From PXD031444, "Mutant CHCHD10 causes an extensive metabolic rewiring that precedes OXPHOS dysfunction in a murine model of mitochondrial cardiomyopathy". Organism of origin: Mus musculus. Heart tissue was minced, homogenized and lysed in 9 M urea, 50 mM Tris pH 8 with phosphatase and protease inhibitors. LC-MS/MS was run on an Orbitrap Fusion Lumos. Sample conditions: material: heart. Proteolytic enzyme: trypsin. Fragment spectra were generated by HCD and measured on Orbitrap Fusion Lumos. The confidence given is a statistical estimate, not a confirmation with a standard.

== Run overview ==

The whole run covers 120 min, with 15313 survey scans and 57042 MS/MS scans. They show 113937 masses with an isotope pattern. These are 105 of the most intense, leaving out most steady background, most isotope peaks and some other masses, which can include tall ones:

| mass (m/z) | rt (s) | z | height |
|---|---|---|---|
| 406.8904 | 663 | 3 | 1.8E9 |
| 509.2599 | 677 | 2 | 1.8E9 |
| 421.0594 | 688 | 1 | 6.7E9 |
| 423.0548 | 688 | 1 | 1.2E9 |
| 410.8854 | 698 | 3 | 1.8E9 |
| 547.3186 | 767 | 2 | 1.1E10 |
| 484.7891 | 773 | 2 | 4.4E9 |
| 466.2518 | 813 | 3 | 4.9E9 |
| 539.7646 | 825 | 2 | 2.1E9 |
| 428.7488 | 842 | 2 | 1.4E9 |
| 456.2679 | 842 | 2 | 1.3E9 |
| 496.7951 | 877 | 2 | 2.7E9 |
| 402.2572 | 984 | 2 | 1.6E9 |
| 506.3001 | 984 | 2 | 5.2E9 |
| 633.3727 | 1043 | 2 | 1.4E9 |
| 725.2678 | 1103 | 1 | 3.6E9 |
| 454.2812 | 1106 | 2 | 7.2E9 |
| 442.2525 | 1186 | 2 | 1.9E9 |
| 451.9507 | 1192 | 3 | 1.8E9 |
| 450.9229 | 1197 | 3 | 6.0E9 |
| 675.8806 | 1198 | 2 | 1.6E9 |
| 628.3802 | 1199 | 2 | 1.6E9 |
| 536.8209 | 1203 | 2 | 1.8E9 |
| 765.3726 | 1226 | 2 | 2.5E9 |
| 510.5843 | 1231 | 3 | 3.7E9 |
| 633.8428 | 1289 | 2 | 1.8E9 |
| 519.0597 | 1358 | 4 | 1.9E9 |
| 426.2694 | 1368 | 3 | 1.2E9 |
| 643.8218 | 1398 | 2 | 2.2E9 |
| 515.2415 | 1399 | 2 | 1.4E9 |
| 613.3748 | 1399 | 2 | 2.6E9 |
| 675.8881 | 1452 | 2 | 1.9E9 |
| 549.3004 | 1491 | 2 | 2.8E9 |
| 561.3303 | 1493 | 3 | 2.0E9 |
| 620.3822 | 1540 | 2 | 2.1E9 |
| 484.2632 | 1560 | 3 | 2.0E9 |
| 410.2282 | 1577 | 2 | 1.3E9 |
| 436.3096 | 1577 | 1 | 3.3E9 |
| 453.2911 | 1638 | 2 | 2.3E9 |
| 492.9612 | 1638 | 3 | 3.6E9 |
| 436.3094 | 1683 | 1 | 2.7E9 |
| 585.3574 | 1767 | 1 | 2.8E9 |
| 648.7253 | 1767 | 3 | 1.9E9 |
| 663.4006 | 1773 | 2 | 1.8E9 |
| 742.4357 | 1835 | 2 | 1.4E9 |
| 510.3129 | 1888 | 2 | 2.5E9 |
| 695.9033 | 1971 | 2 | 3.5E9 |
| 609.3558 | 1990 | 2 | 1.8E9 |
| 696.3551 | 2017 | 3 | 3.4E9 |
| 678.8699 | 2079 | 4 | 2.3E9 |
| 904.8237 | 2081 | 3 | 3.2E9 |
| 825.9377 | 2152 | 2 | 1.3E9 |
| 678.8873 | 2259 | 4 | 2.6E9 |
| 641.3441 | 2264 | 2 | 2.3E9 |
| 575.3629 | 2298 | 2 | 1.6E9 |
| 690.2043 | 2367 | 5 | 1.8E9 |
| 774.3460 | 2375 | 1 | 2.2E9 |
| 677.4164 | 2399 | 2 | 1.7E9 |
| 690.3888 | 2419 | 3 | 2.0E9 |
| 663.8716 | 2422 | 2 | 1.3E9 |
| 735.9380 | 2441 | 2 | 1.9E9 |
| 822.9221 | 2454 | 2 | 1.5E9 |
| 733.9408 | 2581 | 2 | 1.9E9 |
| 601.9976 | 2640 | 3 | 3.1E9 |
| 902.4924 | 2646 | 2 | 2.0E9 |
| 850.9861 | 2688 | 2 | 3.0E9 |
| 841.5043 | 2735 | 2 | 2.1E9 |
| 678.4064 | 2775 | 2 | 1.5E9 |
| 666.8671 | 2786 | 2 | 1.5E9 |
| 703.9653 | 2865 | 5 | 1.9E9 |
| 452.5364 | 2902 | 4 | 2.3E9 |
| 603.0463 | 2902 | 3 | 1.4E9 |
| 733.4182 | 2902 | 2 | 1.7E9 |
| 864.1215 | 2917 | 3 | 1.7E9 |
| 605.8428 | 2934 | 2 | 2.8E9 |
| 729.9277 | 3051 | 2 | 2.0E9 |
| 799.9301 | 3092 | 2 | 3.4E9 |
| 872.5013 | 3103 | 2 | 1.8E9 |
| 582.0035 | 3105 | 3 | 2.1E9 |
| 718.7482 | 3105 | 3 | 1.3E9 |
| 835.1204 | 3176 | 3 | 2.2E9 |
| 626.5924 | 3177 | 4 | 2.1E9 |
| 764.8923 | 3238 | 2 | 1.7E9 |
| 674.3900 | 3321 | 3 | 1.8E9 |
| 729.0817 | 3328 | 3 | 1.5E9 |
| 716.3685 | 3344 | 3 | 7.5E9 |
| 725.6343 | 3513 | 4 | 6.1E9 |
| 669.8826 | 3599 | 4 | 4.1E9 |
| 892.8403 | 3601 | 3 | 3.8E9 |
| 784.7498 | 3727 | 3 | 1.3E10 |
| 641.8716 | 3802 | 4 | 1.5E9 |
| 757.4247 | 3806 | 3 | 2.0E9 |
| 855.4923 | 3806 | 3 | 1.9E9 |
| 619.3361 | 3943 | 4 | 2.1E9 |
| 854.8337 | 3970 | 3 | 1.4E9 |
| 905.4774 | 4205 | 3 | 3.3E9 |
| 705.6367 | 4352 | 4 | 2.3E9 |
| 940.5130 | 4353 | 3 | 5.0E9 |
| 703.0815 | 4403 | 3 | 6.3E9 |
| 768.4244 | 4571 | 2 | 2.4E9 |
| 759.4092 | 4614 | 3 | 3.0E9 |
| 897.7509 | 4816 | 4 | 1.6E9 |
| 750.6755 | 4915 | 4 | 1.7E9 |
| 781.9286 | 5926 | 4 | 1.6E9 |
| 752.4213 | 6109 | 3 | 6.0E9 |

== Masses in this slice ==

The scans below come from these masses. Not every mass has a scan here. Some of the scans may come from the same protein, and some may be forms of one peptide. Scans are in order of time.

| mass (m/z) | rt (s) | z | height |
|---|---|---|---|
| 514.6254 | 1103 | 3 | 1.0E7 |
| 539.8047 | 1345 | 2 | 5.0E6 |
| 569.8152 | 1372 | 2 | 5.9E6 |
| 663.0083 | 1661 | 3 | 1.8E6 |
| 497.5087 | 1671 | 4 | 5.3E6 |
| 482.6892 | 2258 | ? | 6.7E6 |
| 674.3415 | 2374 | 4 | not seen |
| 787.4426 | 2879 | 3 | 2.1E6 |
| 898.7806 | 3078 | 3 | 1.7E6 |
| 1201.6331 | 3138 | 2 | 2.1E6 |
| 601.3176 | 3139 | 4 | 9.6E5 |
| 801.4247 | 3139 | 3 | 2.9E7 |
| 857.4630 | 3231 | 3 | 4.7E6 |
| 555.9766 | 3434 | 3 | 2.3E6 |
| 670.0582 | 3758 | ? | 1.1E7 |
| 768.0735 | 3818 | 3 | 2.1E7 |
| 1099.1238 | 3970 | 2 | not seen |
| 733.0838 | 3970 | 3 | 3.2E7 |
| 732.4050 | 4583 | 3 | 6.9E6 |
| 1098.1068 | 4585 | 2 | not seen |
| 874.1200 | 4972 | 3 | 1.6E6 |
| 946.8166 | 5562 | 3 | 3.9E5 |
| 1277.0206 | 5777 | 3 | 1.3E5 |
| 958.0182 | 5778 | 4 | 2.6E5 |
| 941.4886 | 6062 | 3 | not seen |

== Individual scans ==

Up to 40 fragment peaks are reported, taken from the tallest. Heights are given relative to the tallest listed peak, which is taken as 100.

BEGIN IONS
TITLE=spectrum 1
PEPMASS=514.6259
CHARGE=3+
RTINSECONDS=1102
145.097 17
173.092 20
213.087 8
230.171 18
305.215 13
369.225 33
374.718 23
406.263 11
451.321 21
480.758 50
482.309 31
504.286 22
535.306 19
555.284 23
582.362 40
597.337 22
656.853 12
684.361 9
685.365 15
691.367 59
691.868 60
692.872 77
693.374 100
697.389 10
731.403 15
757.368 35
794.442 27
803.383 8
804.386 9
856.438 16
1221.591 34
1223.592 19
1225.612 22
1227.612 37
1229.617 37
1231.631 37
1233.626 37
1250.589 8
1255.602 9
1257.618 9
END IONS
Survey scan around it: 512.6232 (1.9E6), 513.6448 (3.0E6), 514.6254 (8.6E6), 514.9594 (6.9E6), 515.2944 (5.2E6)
Peak annotations:
  480.758 b6++
  582.362 y2
  794.442 y4
  374.718 b4++
  504.286 y6++
  451.321 y1
  535.306 b2
  731.403 b4-NH3
  305.215 tag ion
  406.263 b1
  697.389 y3
Putative IDs:
#1 (tmtpro)-TEGRPDMK(tmtpro), 99%
From: Apolipoprotein M (Apom, Q9Z1R3)

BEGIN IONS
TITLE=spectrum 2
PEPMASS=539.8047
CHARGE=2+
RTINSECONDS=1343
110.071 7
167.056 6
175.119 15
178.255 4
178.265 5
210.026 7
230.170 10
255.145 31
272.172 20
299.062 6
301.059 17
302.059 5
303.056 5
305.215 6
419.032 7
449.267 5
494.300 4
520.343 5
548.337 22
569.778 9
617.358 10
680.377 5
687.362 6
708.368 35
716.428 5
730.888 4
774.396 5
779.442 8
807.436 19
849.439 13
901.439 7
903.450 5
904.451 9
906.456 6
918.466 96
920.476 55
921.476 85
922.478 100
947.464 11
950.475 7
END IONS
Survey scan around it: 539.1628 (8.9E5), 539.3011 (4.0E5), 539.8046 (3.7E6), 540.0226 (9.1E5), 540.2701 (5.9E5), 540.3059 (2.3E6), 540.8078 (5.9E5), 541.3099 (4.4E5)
Peak annotations:
  708.368 b4
  255.145 y2-NH3
  548.337 b3
  272.172 y2
  807.436 b5
  175.119 y1
  779.442 a5
  305.215 tag ion
  687.362 y6
  449.267 b2
  680.377 a4
  520.343 a3
Putative IDs:
#1 (tmtpro)-SGVC(cam)VPR, 99%
From: Apolipoprotein M (Apom, Q9Z1R3)

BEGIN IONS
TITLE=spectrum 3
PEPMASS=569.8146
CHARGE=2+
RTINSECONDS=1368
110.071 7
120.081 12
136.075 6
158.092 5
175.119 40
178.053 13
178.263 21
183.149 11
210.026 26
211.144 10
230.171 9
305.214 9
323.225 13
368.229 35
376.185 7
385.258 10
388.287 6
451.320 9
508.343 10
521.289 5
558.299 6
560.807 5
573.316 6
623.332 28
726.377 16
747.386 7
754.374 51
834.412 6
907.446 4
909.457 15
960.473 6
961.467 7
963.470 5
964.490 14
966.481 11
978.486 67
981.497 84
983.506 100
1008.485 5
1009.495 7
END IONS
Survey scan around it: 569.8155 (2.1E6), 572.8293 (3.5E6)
Peak annotations:
  754.374 b5
  175.119 y1
  368.229 y3-NH3
  623.332 b4
  726.377 a5
  385.258 y3
  305.214 tag ion
  747.386 y7
  573.316 y5
  158.092 y1-NH3
  560.807 precursor-H2O++
Putative IDs:
#1 (tmtpro)-SSSGMPIR, 99%
From: Beta-adducin (Add2, Q9QYB8)

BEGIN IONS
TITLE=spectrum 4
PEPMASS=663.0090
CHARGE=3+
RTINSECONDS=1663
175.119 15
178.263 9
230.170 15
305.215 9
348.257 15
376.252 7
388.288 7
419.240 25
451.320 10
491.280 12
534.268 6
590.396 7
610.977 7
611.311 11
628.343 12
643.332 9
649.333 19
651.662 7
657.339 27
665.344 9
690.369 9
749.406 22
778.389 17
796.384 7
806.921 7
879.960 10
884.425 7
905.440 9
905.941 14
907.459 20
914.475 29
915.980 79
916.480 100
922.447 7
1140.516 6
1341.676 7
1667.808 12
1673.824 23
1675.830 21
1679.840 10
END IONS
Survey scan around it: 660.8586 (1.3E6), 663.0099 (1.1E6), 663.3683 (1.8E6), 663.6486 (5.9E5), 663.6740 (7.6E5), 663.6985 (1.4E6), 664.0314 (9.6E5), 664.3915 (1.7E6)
Peak annotations:
  657.339 precursor-NH3+++
  419.240 y3
  649.333 b9++
  175.119 y1
  690.369 y5
  305.215 tag ion
  534.268 y4
Putative IDs:
#1 (tmtpro)-GYGYSRPPDRDFPR, 90%
From: Serine hydrolase BPHL (Bphl, Q8R164)

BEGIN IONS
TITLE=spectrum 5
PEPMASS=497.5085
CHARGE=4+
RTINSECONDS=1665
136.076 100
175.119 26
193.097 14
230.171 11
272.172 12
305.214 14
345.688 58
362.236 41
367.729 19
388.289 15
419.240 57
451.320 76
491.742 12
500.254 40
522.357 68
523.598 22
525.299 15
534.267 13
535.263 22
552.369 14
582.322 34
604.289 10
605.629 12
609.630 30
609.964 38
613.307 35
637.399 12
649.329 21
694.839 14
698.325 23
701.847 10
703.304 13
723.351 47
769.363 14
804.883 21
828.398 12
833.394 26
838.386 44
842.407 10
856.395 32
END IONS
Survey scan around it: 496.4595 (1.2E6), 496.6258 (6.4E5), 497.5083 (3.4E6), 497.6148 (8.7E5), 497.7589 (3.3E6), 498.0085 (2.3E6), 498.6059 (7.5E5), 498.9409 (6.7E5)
Same neutral mass as scan 4, in a different charge state and at about the same time. Shared peaks include that scan's b9++, y1, y3 and y4.
Peak annotations:
  136.076 Imm-Y
  345.688 y5++
  419.240 y3
  723.351 y12-NH3++
  362.236 b1
  500.254 y8++
  613.307 y10-NH3++
  582.322 b3
  175.119 y1
  523.598 b11+++
  649.329 b9++
  804.883 y13-NH3++
  525.299 b2
  305.214 tag ion
  694.839 y11-NH3++
  534.267 y4
  491.742 y8-NH3++
  272.172 y2
Putative IDs:
#1 (tmtpro)-GYGYSRPPDRDFPR, 99%
From: Serine hydrolase BPHL (Bphl, Q8R164)

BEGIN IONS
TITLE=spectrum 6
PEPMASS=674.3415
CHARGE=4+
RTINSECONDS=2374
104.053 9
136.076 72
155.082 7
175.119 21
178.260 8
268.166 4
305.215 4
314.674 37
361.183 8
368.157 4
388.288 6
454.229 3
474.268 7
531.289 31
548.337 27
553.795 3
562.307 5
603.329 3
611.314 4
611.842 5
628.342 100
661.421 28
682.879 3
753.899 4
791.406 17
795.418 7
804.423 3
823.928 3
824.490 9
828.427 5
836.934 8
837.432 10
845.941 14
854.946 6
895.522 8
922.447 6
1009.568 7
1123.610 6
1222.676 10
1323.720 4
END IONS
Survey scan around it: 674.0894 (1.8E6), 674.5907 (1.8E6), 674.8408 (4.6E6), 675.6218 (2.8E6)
Peak annotations:
  628.342 y6
  136.076 Imm-Y
  314.674 y6++
  531.289 y5
  661.421 b3
  548.337 b2
  175.119 y1
  791.406 y7
  1222.676 b8
  824.490 b4
  104.053 Imm-M
  895.522 b5
  361.183 y3
  155.082 int(PG)
  474.268 y4
  1009.568 b6
  1123.610 b7
  922.447 y8
  611.842 b8++
  562.307 b7++
  305.215 tag ion
  268.166 int(PGI)
  611.314 y6-NH3
  553.795 b7-NH3++
  454.229 int(PGIAD)
  603.329 b8-NH3++
Putative IDs:
#1 K(tmtpro)DLYANNVM(ox)SGGTTMYPGIADR, 80%
#2 K(tmtpro)DLYANNVMSGGTTM(ox)YPGIADR, 10%
The site of the modification is ambiguous.
From: Actin, alpha skeletal muscle (Acta1, P68134)

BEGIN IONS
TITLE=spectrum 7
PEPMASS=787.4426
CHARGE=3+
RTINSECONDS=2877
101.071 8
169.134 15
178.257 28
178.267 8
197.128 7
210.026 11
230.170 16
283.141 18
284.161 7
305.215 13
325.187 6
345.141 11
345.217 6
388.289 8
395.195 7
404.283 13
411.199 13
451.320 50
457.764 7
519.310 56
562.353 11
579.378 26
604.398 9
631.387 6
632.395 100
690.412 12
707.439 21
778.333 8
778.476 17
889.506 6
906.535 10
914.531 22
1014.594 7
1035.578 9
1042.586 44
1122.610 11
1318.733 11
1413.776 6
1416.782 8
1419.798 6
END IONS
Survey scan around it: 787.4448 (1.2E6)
Peak annotations:
  632.395 b3
  519.310 b2
  451.320 y1
  1042.586 b7
  579.378 y2
  914.531 b6
  707.439 y3
  283.141 int(PGQ)
  778.476 y4
  169.134 int(PV-CO)
  404.283 b1
  411.199 int(PGQQ)
  305.215 tag ion
  690.412 y3-NH3
  562.353 y2-NH3
  1122.610 y7
  1318.733 y9
  345.141 int(SEQ)
  906.535 y5
  1035.578 y6
  604.398 a3
  101.071 Imm-Q
  1014.594 a7
  197.128 int(PV)
  284.161 int(PVS)
  325.187 int(QPV)
  889.506 y5-NH3
Putative IDs:
#1 (tmtpro)-VDLPGQQPVSEQAQQK(tmtpro), 99%
From: Alpha-2-antiplasmin (Serpinf2, Q61247)

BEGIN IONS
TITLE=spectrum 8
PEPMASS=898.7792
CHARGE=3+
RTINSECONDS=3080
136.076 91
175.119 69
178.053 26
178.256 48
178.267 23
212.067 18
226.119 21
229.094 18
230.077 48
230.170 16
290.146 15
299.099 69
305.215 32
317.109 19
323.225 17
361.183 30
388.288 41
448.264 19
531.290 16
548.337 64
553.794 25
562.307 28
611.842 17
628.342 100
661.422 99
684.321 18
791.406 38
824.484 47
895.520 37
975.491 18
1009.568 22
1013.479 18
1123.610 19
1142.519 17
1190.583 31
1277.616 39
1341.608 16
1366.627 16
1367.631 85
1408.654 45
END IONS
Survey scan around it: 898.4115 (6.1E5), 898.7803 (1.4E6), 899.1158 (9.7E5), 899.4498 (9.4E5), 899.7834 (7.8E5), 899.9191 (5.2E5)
Peak annotations:
  628.342 y6
  661.422 b3
  136.076 Imm-Y
  175.119 y1
  548.337 b2
  824.484 b4
  1408.654 y14-CH4SO
  1277.616 y13-CH4SO
  791.406 y7
  895.520 b5
  305.215 tag ion
  1190.583 y12-CH4SO
  361.183 y3
  562.307 b7++
  553.794 b7-NH3++
  1009.568 b6
  448.264 b5++
  1123.610 b7
  229.094 int(NN)
  975.491 y9-CH4SO
  611.842 b8++
  1341.608 y13
  531.290 y5
  290.146 y2
Putative IDs:
#1 K(tmtpro)DLYANNVMSGGTTM(ox)YPGIADR, 95%
#2 K(tmtpro)DLYANNVM(ox)SGGTTMYPGIADR, 5%
The site of the modification is ambiguous.
From: Actin, alpha skeletal muscle (Acta1, P68134)

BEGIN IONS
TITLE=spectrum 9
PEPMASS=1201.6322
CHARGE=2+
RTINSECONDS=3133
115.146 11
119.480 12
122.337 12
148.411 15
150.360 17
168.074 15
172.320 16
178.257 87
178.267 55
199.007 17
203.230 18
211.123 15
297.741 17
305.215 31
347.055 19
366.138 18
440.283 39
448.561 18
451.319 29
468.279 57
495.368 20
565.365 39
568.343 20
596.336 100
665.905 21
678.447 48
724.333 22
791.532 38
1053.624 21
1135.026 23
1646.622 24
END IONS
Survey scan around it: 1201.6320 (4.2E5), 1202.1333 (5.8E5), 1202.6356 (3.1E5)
Peak annotations:
  596.336 b2
  468.279 b1
  678.447 y3
  565.365 y2
  440.283 a1
  791.532 y4
  305.215 tag ion
  451.319 y1
  568.343 a2
Putative IDs:
#1 (tmtpro)-YQPC(cam)SPSTQEELINK(tmtpro), 90%
From: Elongation factor G, mitochondrial (Gfm1, Q8K0D5)

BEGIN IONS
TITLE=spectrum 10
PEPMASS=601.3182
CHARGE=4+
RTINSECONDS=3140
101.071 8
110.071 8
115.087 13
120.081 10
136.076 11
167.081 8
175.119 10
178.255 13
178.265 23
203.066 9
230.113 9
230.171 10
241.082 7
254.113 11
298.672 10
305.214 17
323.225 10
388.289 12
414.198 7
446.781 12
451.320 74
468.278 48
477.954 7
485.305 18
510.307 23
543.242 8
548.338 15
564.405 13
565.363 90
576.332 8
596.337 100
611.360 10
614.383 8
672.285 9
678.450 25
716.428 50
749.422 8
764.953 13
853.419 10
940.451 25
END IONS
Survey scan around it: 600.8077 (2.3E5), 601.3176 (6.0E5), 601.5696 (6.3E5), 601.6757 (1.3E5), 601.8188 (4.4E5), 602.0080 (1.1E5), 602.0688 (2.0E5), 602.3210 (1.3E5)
Same neutral mass as scan 9, at another charge and at about the same time. Recurring here: that scan's b1, b2, y1, y2 and y3.
Peak annotations:
  596.337 b2
  565.363 y2
  451.320 y1
  468.278 b1
  678.450 y3
  940.451 b5
  305.214 tag ion
  548.338 y2-NH3
  136.076 Imm-Y
  853.419 b4
  672.285 int(PSTQEE)
  230.113 int(TQ)
  543.242 int(PSTQE)
  101.071 Imm-Q
  414.198 int(PSTQ)
Putative IDs:
#1 (tmtpro)-YQPC(cam)SPSTQEELINK(tmtpro), 99%
From: Elongation factor G, mitochondrial (Gfm1, Q8K0D5)

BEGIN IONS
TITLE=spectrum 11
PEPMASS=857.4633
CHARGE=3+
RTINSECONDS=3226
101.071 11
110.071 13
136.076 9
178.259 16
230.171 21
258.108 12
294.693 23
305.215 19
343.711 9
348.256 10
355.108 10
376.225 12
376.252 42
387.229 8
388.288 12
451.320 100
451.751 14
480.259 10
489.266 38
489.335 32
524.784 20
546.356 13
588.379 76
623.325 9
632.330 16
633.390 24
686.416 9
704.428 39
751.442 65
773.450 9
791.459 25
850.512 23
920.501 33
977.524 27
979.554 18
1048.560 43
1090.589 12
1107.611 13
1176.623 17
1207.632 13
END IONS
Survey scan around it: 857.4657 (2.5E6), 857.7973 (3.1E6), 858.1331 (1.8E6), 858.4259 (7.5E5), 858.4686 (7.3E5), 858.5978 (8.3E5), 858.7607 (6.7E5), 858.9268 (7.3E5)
Peak annotations:
  451.320 y1
  588.379 y2
  751.442 y3
  1048.560 b9
  376.252 b1
  704.428 b5
  920.501 b7
  489.335 b2
  977.524 b8
  791.459 b6
  633.390 b4
  294.693 y2++
  850.512 y4
  305.215 tag ion
  979.554 y5
  1176.623 b10
  546.356 b3
  1107.611 y6
  110.071 Imm-H
  258.108 int(QE)
  376.225 y3++
  1090.589 y6-NH3
  101.071 Imm-Q
  348.256 a1
  773.450 b6-H2O
  136.076 Imm-Y
  686.416 b5-H2O
Putative IDs:
#1 (tmtpro)-AIGSASEGAQSSLQEVYHK(tmtpro), 99%
From: Proteasome subunit alpha type-5 (Psma5, Q9Z2U1)

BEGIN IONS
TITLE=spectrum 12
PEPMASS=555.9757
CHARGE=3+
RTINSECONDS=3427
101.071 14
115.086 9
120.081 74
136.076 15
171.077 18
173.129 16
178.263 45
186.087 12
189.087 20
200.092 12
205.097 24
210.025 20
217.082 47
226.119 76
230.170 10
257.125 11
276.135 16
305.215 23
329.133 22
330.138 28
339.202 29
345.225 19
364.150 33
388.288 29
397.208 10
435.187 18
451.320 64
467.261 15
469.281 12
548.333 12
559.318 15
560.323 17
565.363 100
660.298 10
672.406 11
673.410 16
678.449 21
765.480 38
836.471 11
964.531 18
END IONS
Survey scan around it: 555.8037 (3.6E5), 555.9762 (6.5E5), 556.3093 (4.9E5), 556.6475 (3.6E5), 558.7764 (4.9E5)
Peak annotations:
  565.363 y2
  226.119 int(PQ)
  120.081 Imm-F
  451.320 y1
  217.082 b2
  765.480 y4
  364.150 b3
  339.202 int(PQL)
  305.215 tag ion
  678.449 y3
  189.087 a2
  435.187 b4
  467.261 int(PQLQ)
  101.071 Imm-Q
  548.333 y2-NH3
  660.298 b6
Putative IDs:
#1 TDFAPQLQSLNK(tmtpro), 99%
From: Serine hydrolase BPHL (Bphl, Q8R164)

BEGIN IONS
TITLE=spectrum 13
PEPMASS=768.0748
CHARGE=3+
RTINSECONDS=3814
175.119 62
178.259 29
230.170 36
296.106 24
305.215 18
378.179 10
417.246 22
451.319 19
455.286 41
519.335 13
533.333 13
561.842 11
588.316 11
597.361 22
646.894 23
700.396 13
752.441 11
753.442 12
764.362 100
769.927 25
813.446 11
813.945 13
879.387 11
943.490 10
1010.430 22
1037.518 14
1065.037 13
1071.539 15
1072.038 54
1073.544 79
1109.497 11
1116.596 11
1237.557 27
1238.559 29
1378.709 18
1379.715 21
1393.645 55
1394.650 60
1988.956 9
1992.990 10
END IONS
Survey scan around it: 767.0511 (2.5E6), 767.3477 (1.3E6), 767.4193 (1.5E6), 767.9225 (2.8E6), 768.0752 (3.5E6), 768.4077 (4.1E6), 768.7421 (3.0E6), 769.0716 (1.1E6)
Peak annotations:
  764.362 y6
  175.119 y1
  1394.650 y13 isotope
  1393.645 y13
  455.286 b3++
  1238.559 y11 isotope
  1237.557 y11
  769.927 b10++
  646.894 b8++
  597.361 b7++
  1010.430 y8
  417.246 y3
  305.215 tag ion
  813.945 b11++ isotope
  533.333 b5++
  813.446 b11++
  561.842 b6++
  1109.497 y9
  879.387 y7
  943.490 b13++
Putative IDs:
#1 (tmtpro)-GK(tmtpro)DGVGAVMDSMELER, 99%
From: Elongation factor G, mitochondrial (Gfm1, Q8K0D5)

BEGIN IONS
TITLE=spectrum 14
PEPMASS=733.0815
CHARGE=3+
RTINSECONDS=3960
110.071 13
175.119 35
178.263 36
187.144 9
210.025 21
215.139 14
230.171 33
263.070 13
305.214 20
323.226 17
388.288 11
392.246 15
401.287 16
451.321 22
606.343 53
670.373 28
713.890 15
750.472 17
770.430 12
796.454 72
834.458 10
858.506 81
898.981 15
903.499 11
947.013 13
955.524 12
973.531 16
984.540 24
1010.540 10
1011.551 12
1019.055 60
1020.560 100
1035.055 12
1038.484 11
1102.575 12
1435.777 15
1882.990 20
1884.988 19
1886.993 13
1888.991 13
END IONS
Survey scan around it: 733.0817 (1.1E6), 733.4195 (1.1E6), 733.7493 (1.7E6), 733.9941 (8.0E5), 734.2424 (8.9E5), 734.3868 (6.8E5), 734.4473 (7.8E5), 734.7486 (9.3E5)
Peak annotations:
  858.506 y7
  796.454 y11++
  606.343 b3
  175.119 y1
  670.373 b7++
  305.214 tag ion
  401.287 y3
  973.531 y8
  392.246 b1
  713.890 b8++
  898.981 b11++
  947.013 b12-NH3++
  770.430 b9++
  955.524 b12++
  1102.575 y9
  903.499 y13++
  834.458 b10++
Putative IDs:
#1 (tmtpro)-SVDGK(tmtpro)EDSIQELLR, 99%
From: Inhibitor of carbonic anhydrase (Inhca, Q9DBD0)

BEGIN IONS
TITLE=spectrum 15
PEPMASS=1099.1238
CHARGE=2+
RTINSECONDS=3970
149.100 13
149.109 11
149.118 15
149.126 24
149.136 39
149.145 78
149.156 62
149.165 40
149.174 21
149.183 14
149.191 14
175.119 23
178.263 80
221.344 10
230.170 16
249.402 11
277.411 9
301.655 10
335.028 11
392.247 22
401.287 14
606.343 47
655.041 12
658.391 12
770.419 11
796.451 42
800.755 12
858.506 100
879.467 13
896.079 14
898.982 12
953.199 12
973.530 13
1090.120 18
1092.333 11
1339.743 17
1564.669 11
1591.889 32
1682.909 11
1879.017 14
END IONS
Same neutral mass as scan 14, in a different charge state and at about the same time. Recurring here: that scan's b1, b3, b11++, y1, y3, y7, y8 and y11++.
Peak annotations:
  858.506 y7
  606.343 b3
  796.451 y11++
  1591.889 y11
  175.119 y1
  392.247 b1
  1090.120 precursor-H2O++
  1339.743 b7
  401.287 y3
  973.530 y8
  658.391 y5
  898.982 b11++
Putative IDs:
#1 (tmtpro)-SVDGK(tmtpro)EDSIQELLR, 99%
From: Inhibitor of carbonic anhydrase (Inhca, Q9DBD0)

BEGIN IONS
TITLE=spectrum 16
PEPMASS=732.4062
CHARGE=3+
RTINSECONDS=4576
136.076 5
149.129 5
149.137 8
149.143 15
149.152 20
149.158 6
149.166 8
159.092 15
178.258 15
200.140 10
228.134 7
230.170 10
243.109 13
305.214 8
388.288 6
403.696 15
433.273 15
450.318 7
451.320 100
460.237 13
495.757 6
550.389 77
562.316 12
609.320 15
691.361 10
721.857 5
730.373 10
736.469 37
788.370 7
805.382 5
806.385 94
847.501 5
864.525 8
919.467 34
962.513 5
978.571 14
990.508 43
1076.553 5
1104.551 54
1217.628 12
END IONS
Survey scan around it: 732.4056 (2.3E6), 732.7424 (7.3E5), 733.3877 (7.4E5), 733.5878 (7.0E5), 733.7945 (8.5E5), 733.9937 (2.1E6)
Peak annotations:
  451.320 y1
  806.385 b4
  550.389 y2
  1104.551 b7
  990.508 b6
  736.469 y3
  919.467 b5
  433.273 b1
  159.092 Imm-W
  978.571 y5
  243.109 int(NQ)
  562.316 b2
  1217.628 b8
  200.140 int(NI-CO)
  691.361 b3
  305.214 tag ion
  864.525 y4
  228.134 int(NI)
  788.370 b4-H2O
  962.513 a6
  1076.553 a7
  847.501 y4-NH3
Putative IDs:
#1 (tmtpro)-QEEDLANINQWVK(tmtpro), 99%
From: Alpha-2-antiplasmin (Serpinf2, Q61247)

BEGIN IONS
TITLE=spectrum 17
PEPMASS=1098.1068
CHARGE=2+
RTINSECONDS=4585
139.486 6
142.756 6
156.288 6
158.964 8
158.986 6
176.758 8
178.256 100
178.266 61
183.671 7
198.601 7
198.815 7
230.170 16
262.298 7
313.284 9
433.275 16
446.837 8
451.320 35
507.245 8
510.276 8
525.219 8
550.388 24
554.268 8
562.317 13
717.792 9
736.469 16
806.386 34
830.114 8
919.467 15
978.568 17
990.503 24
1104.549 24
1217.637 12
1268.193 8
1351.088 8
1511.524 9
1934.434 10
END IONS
The same neutral mass as scan 16, in a different charge state and at about the same time. The peaks in common include scan 16's b5, b6, b7, b8, y1, y2, y3 and y5.
Peak annotations:
  451.320 y1
  806.386 b4
  550.388 y2
  990.503 b6
  1104.549 b7
  978.568 y5
  736.469 y3
  433.275 b1
  919.467 b5
  562.317 b2
  1217.637 b8
Putative IDs:
#1 (tmtpro)-QEEDLANINQWVK(tmtpro), 99%
From: Alpha-2-antiplasmin (Serpinf2, Q61247)

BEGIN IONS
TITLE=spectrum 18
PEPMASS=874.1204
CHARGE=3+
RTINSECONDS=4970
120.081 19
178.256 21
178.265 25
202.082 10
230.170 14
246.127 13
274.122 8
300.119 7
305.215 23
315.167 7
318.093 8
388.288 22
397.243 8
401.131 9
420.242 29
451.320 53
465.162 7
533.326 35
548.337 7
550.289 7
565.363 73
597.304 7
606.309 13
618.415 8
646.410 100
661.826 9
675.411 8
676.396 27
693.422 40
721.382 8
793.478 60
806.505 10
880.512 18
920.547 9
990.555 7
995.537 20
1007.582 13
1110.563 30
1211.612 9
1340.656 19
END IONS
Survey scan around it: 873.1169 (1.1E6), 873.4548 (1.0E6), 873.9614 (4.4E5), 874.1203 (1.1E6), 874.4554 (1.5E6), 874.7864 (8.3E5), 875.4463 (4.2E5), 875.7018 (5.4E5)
Peak annotations:
  646.410 b3
  565.363 y2
  793.478 b4
  451.320 y1
  693.422 y3
  533.326 b2
  1110.563 b7
  420.242 b1
  676.396 y3-NH3
  305.215 tag ion
  995.537 b6
  1340.656 b9
  120.081 Imm-F
  880.512 b5
  1007.582 y6
  246.127 int(C(cam)L-CO)
  806.505 y4
  202.082 int(SN)
  920.547 y5
  1211.612 b8
  675.411 y3-H2O
  274.122 int(C(cam)L)
  618.415 a3
  318.093 int(SDD)
  465.162 int(FSDD)
  548.337 y2-NH3
  315.167 int(LSN)
  990.555 y6-NH3
Putative IDs:
#1 (tmtpro)-DLLFSDDTEC(cam)LSNLQNK(tmtpro), 99%
From: Inhibitor of carbonic anhydrase (Inhca, Q9DBD0)

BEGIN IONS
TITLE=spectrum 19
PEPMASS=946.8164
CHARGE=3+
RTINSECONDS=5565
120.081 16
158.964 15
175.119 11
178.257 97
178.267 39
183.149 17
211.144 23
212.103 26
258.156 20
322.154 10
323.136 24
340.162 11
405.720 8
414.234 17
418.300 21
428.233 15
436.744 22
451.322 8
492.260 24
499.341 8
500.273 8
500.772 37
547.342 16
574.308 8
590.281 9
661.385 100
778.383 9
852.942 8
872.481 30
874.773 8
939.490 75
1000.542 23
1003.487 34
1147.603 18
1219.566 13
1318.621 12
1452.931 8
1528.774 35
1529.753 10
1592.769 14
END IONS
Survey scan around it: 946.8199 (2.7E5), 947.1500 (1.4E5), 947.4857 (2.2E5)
Peak annotations:
  661.385 b3
  939.490 y8-CH4SO
  1528.774 y13-CH4SO
  1003.487 y8
  872.481 b5
  1000.542 b6
  418.300 b1
  258.156 y2-CH4SO
  1147.603 b7
  120.081 Imm-F
  547.342 b2
  1592.769 y13
  1219.566 y10
  340.162 int(PNQ)
  175.119 y1
  322.154 y2
  778.383 y6
  590.281 int(PLYTD)
Putative IDs:
#1 (tmtpro)-IENPNQFVPLYTDPQEVLDM(ox)R, 99%
From: Beta-adducin (Add2, Q9QYB8)

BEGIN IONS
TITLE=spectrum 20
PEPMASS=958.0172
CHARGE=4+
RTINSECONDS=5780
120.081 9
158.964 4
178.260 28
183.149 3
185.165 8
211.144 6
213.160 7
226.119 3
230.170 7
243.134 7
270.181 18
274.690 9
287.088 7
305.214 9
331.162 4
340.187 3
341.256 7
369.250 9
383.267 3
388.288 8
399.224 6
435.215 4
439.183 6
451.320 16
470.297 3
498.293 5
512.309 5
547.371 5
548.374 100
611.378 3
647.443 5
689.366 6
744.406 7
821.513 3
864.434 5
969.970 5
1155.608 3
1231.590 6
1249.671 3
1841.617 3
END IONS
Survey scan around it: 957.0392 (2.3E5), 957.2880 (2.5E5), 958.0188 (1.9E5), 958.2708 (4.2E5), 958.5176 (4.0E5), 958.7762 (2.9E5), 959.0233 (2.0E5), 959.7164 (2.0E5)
Peak annotations:
  548.374 y2
  270.181 b3
  451.320 y1
  274.690 y2++
  305.214 tag ion
  369.250 b4
  120.081 Imm-F
  185.165 a2
  213.160 b2
  341.256 a4
  243.134 int(LE)
  439.183 int(PPED)
  399.224 int(GVLE)
  211.144 int(PL)
  647.443 y3
  183.149 int(PL-CO)
  611.378 b6
  821.513 b8
  383.267 int(IGVL)
  340.187 int(LEP)
Putative IDs:
#1 VIGVLEPLPPEDYTK(tmtpro)LEFSDETFGSNVPK(tmtpro), 90%
From: Elongation factor G, mitochondrial (Gfm1, Q8K0D5)

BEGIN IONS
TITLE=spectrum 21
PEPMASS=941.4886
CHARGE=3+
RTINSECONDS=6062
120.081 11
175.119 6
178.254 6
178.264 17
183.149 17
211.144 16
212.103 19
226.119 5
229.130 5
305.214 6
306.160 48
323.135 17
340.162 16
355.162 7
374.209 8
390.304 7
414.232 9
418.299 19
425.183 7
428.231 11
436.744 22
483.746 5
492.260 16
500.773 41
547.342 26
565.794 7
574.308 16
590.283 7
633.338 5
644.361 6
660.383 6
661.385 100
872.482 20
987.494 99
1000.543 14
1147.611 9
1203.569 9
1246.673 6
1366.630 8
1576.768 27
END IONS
Relative to scan 19, the neutral mass is about 15.98 Da lighter. Recurring here: that scan's b1, b2, b3, b5, b6, b7 and y1. Shifted by that mass: that scan's y8 to 987.494, y10 to 1203.569, y13 to 1576.768.
Peak annotations:
  661.385 b3
  987.494 y8
  306.160 y2
  1576.768 y13
  547.342 b2
  872.482 b5
  418.299 b1
  212.103 int(NP)
  183.149 int(PL-CO)
  211.144 int(PL)
  340.162 int(PNQ)
  1000.543 b6
  120.081 Imm-F
  1147.611 b7
  1203.569 y10
  374.209 int(PLY)
  1366.630 y11
  390.304 a1
  590.283 int(PLYTD)
  355.162 int(PQE)
  1246.673 b8
  175.119 y1
  305.214 tag ion
  644.361 b3-NH3
  633.338 y5
  226.119 int(PQ)
Putative IDs:
#1 (tmtpro)-IENPNQFVPLYTDPQEVLDMR, 99%
From: Beta-adducin (Add2, Q9QYB8)

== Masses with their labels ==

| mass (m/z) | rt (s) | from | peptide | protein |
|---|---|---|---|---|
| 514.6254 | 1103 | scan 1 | (tmtpro)-TEGRPDMK(tmtpro) | Apom |
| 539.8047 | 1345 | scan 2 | (tmtpro)-SGVC(cam)VPR | Apom |
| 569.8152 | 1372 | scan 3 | (tmtpro)-SSSGMPIR | Add2 |
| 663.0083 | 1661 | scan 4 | (tmtpro)-GYGYSRPPDRDFPR | Bphl |
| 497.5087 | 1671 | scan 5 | (tmtpro)-GYGYSRPPDRDFPR | Bphl |
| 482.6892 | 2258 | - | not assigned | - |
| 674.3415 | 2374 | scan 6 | K(tmtpro)DLYANNVM(ox)SGGTTMYPGIADR (site uncertain) | Acta1 |
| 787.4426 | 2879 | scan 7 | (tmtpro)-VDLPGQQPVSEQAQQK(tmtpro) | Serpinf2 |
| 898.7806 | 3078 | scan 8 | K(tmtpro)DLYANNVMSGGTTM(ox)YPGIADR (site uncertain) | Acta1 |
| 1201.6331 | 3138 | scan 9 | (tmtpro)-YQPC(cam)SPSTQEELINK(tmtpro) | Gfm1 |
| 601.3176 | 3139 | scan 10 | (tmtpro)-YQPC(cam)SPSTQEELINK(tmtpro) | Gfm1 |
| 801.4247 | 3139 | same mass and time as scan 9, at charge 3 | (tmtpro)-YQPC(cam)SPSTQEELINK(tmtpro) | Gfm1 |
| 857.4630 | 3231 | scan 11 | (tmtpro)-AIGSASEGAQSSLQEVYHK(tmtpro) | Psma5 |
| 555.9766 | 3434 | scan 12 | TDFAPQLQSLNK(tmtpro) | Bphl |
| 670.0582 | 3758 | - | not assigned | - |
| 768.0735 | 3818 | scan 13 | (tmtpro)-GK(tmtpro)DGVGAVMDSMELER | Gfm1 |
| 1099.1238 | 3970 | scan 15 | (tmtpro)-SVDGK(tmtpro)EDSIQELLR | Inhca |
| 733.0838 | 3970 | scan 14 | (tmtpro)-SVDGK(tmtpro)EDSIQELLR | Inhca |
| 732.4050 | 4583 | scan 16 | (tmtpro)-QEEDLANINQWVK(tmtpro) | Serpinf2 |
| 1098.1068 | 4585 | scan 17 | (tmtpro)-QEEDLANINQWVK(tmtpro) | Serpinf2 |
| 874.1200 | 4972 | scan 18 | (tmtpro)-DLLFSDDTEC(cam)LSNLQNK(tmtpro) | Inhca |
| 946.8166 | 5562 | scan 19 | (tmtpro)-IENPNQFVPLYTDPQEVLDM(ox)R | Add2 |
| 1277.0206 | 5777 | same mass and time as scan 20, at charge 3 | VIGVLEPLPPEDYTK(tmtpro)LEFSDETFGSNVPK(tmtpro) | Gfm1 |
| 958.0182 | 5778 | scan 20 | VIGVLEPLPPEDYTK(tmtpro)LEFSDETFGSNVPK(tmtpro) | Gfm1 |
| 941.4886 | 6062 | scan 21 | (tmtpro)-IENPNQFVPLYTDPQEVLDMR | Add2 |

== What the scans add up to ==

- Scans 1 and 2: 2 peptides of Apolipoprotein M (Apom, Q9Z1R3). These scans cover residues 92-98 and 115-122 of its 190 residues.
- Scans 3, 19 and 21: 2 peptides of Beta-adducin (Add2, Q9QYB8). These scans cover residues 471-499 of its 725 residues.
- Scans 4, 5 and 12: 2 peptides of Serine hydrolase BPHL (Bphl, Q8R164). These scans cover residues 75-86 and 98-111 of its 291 residues.
- Scans 7, 16 and 17: 2 peptides of Alpha-2-antiplasmin (Serpinf2, Q61247). These scans cover residues 28-43 and 197-209 of its 491 residues.
- Scans 9, 10, 13 and 20: 3 peptides of Elongation factor G, mitochondrial (Gfm1, Q8K0D5). These scans cover residues 82-97, 552-580 and 720-734 of its 751 residues.
- Scans 14, 15 and 18: 2 peptides of Inhibitor of carbonic anhydrase (Inhca, Q9DBD0). These scans cover residues 274-287 and 649-665 of its 700 residues.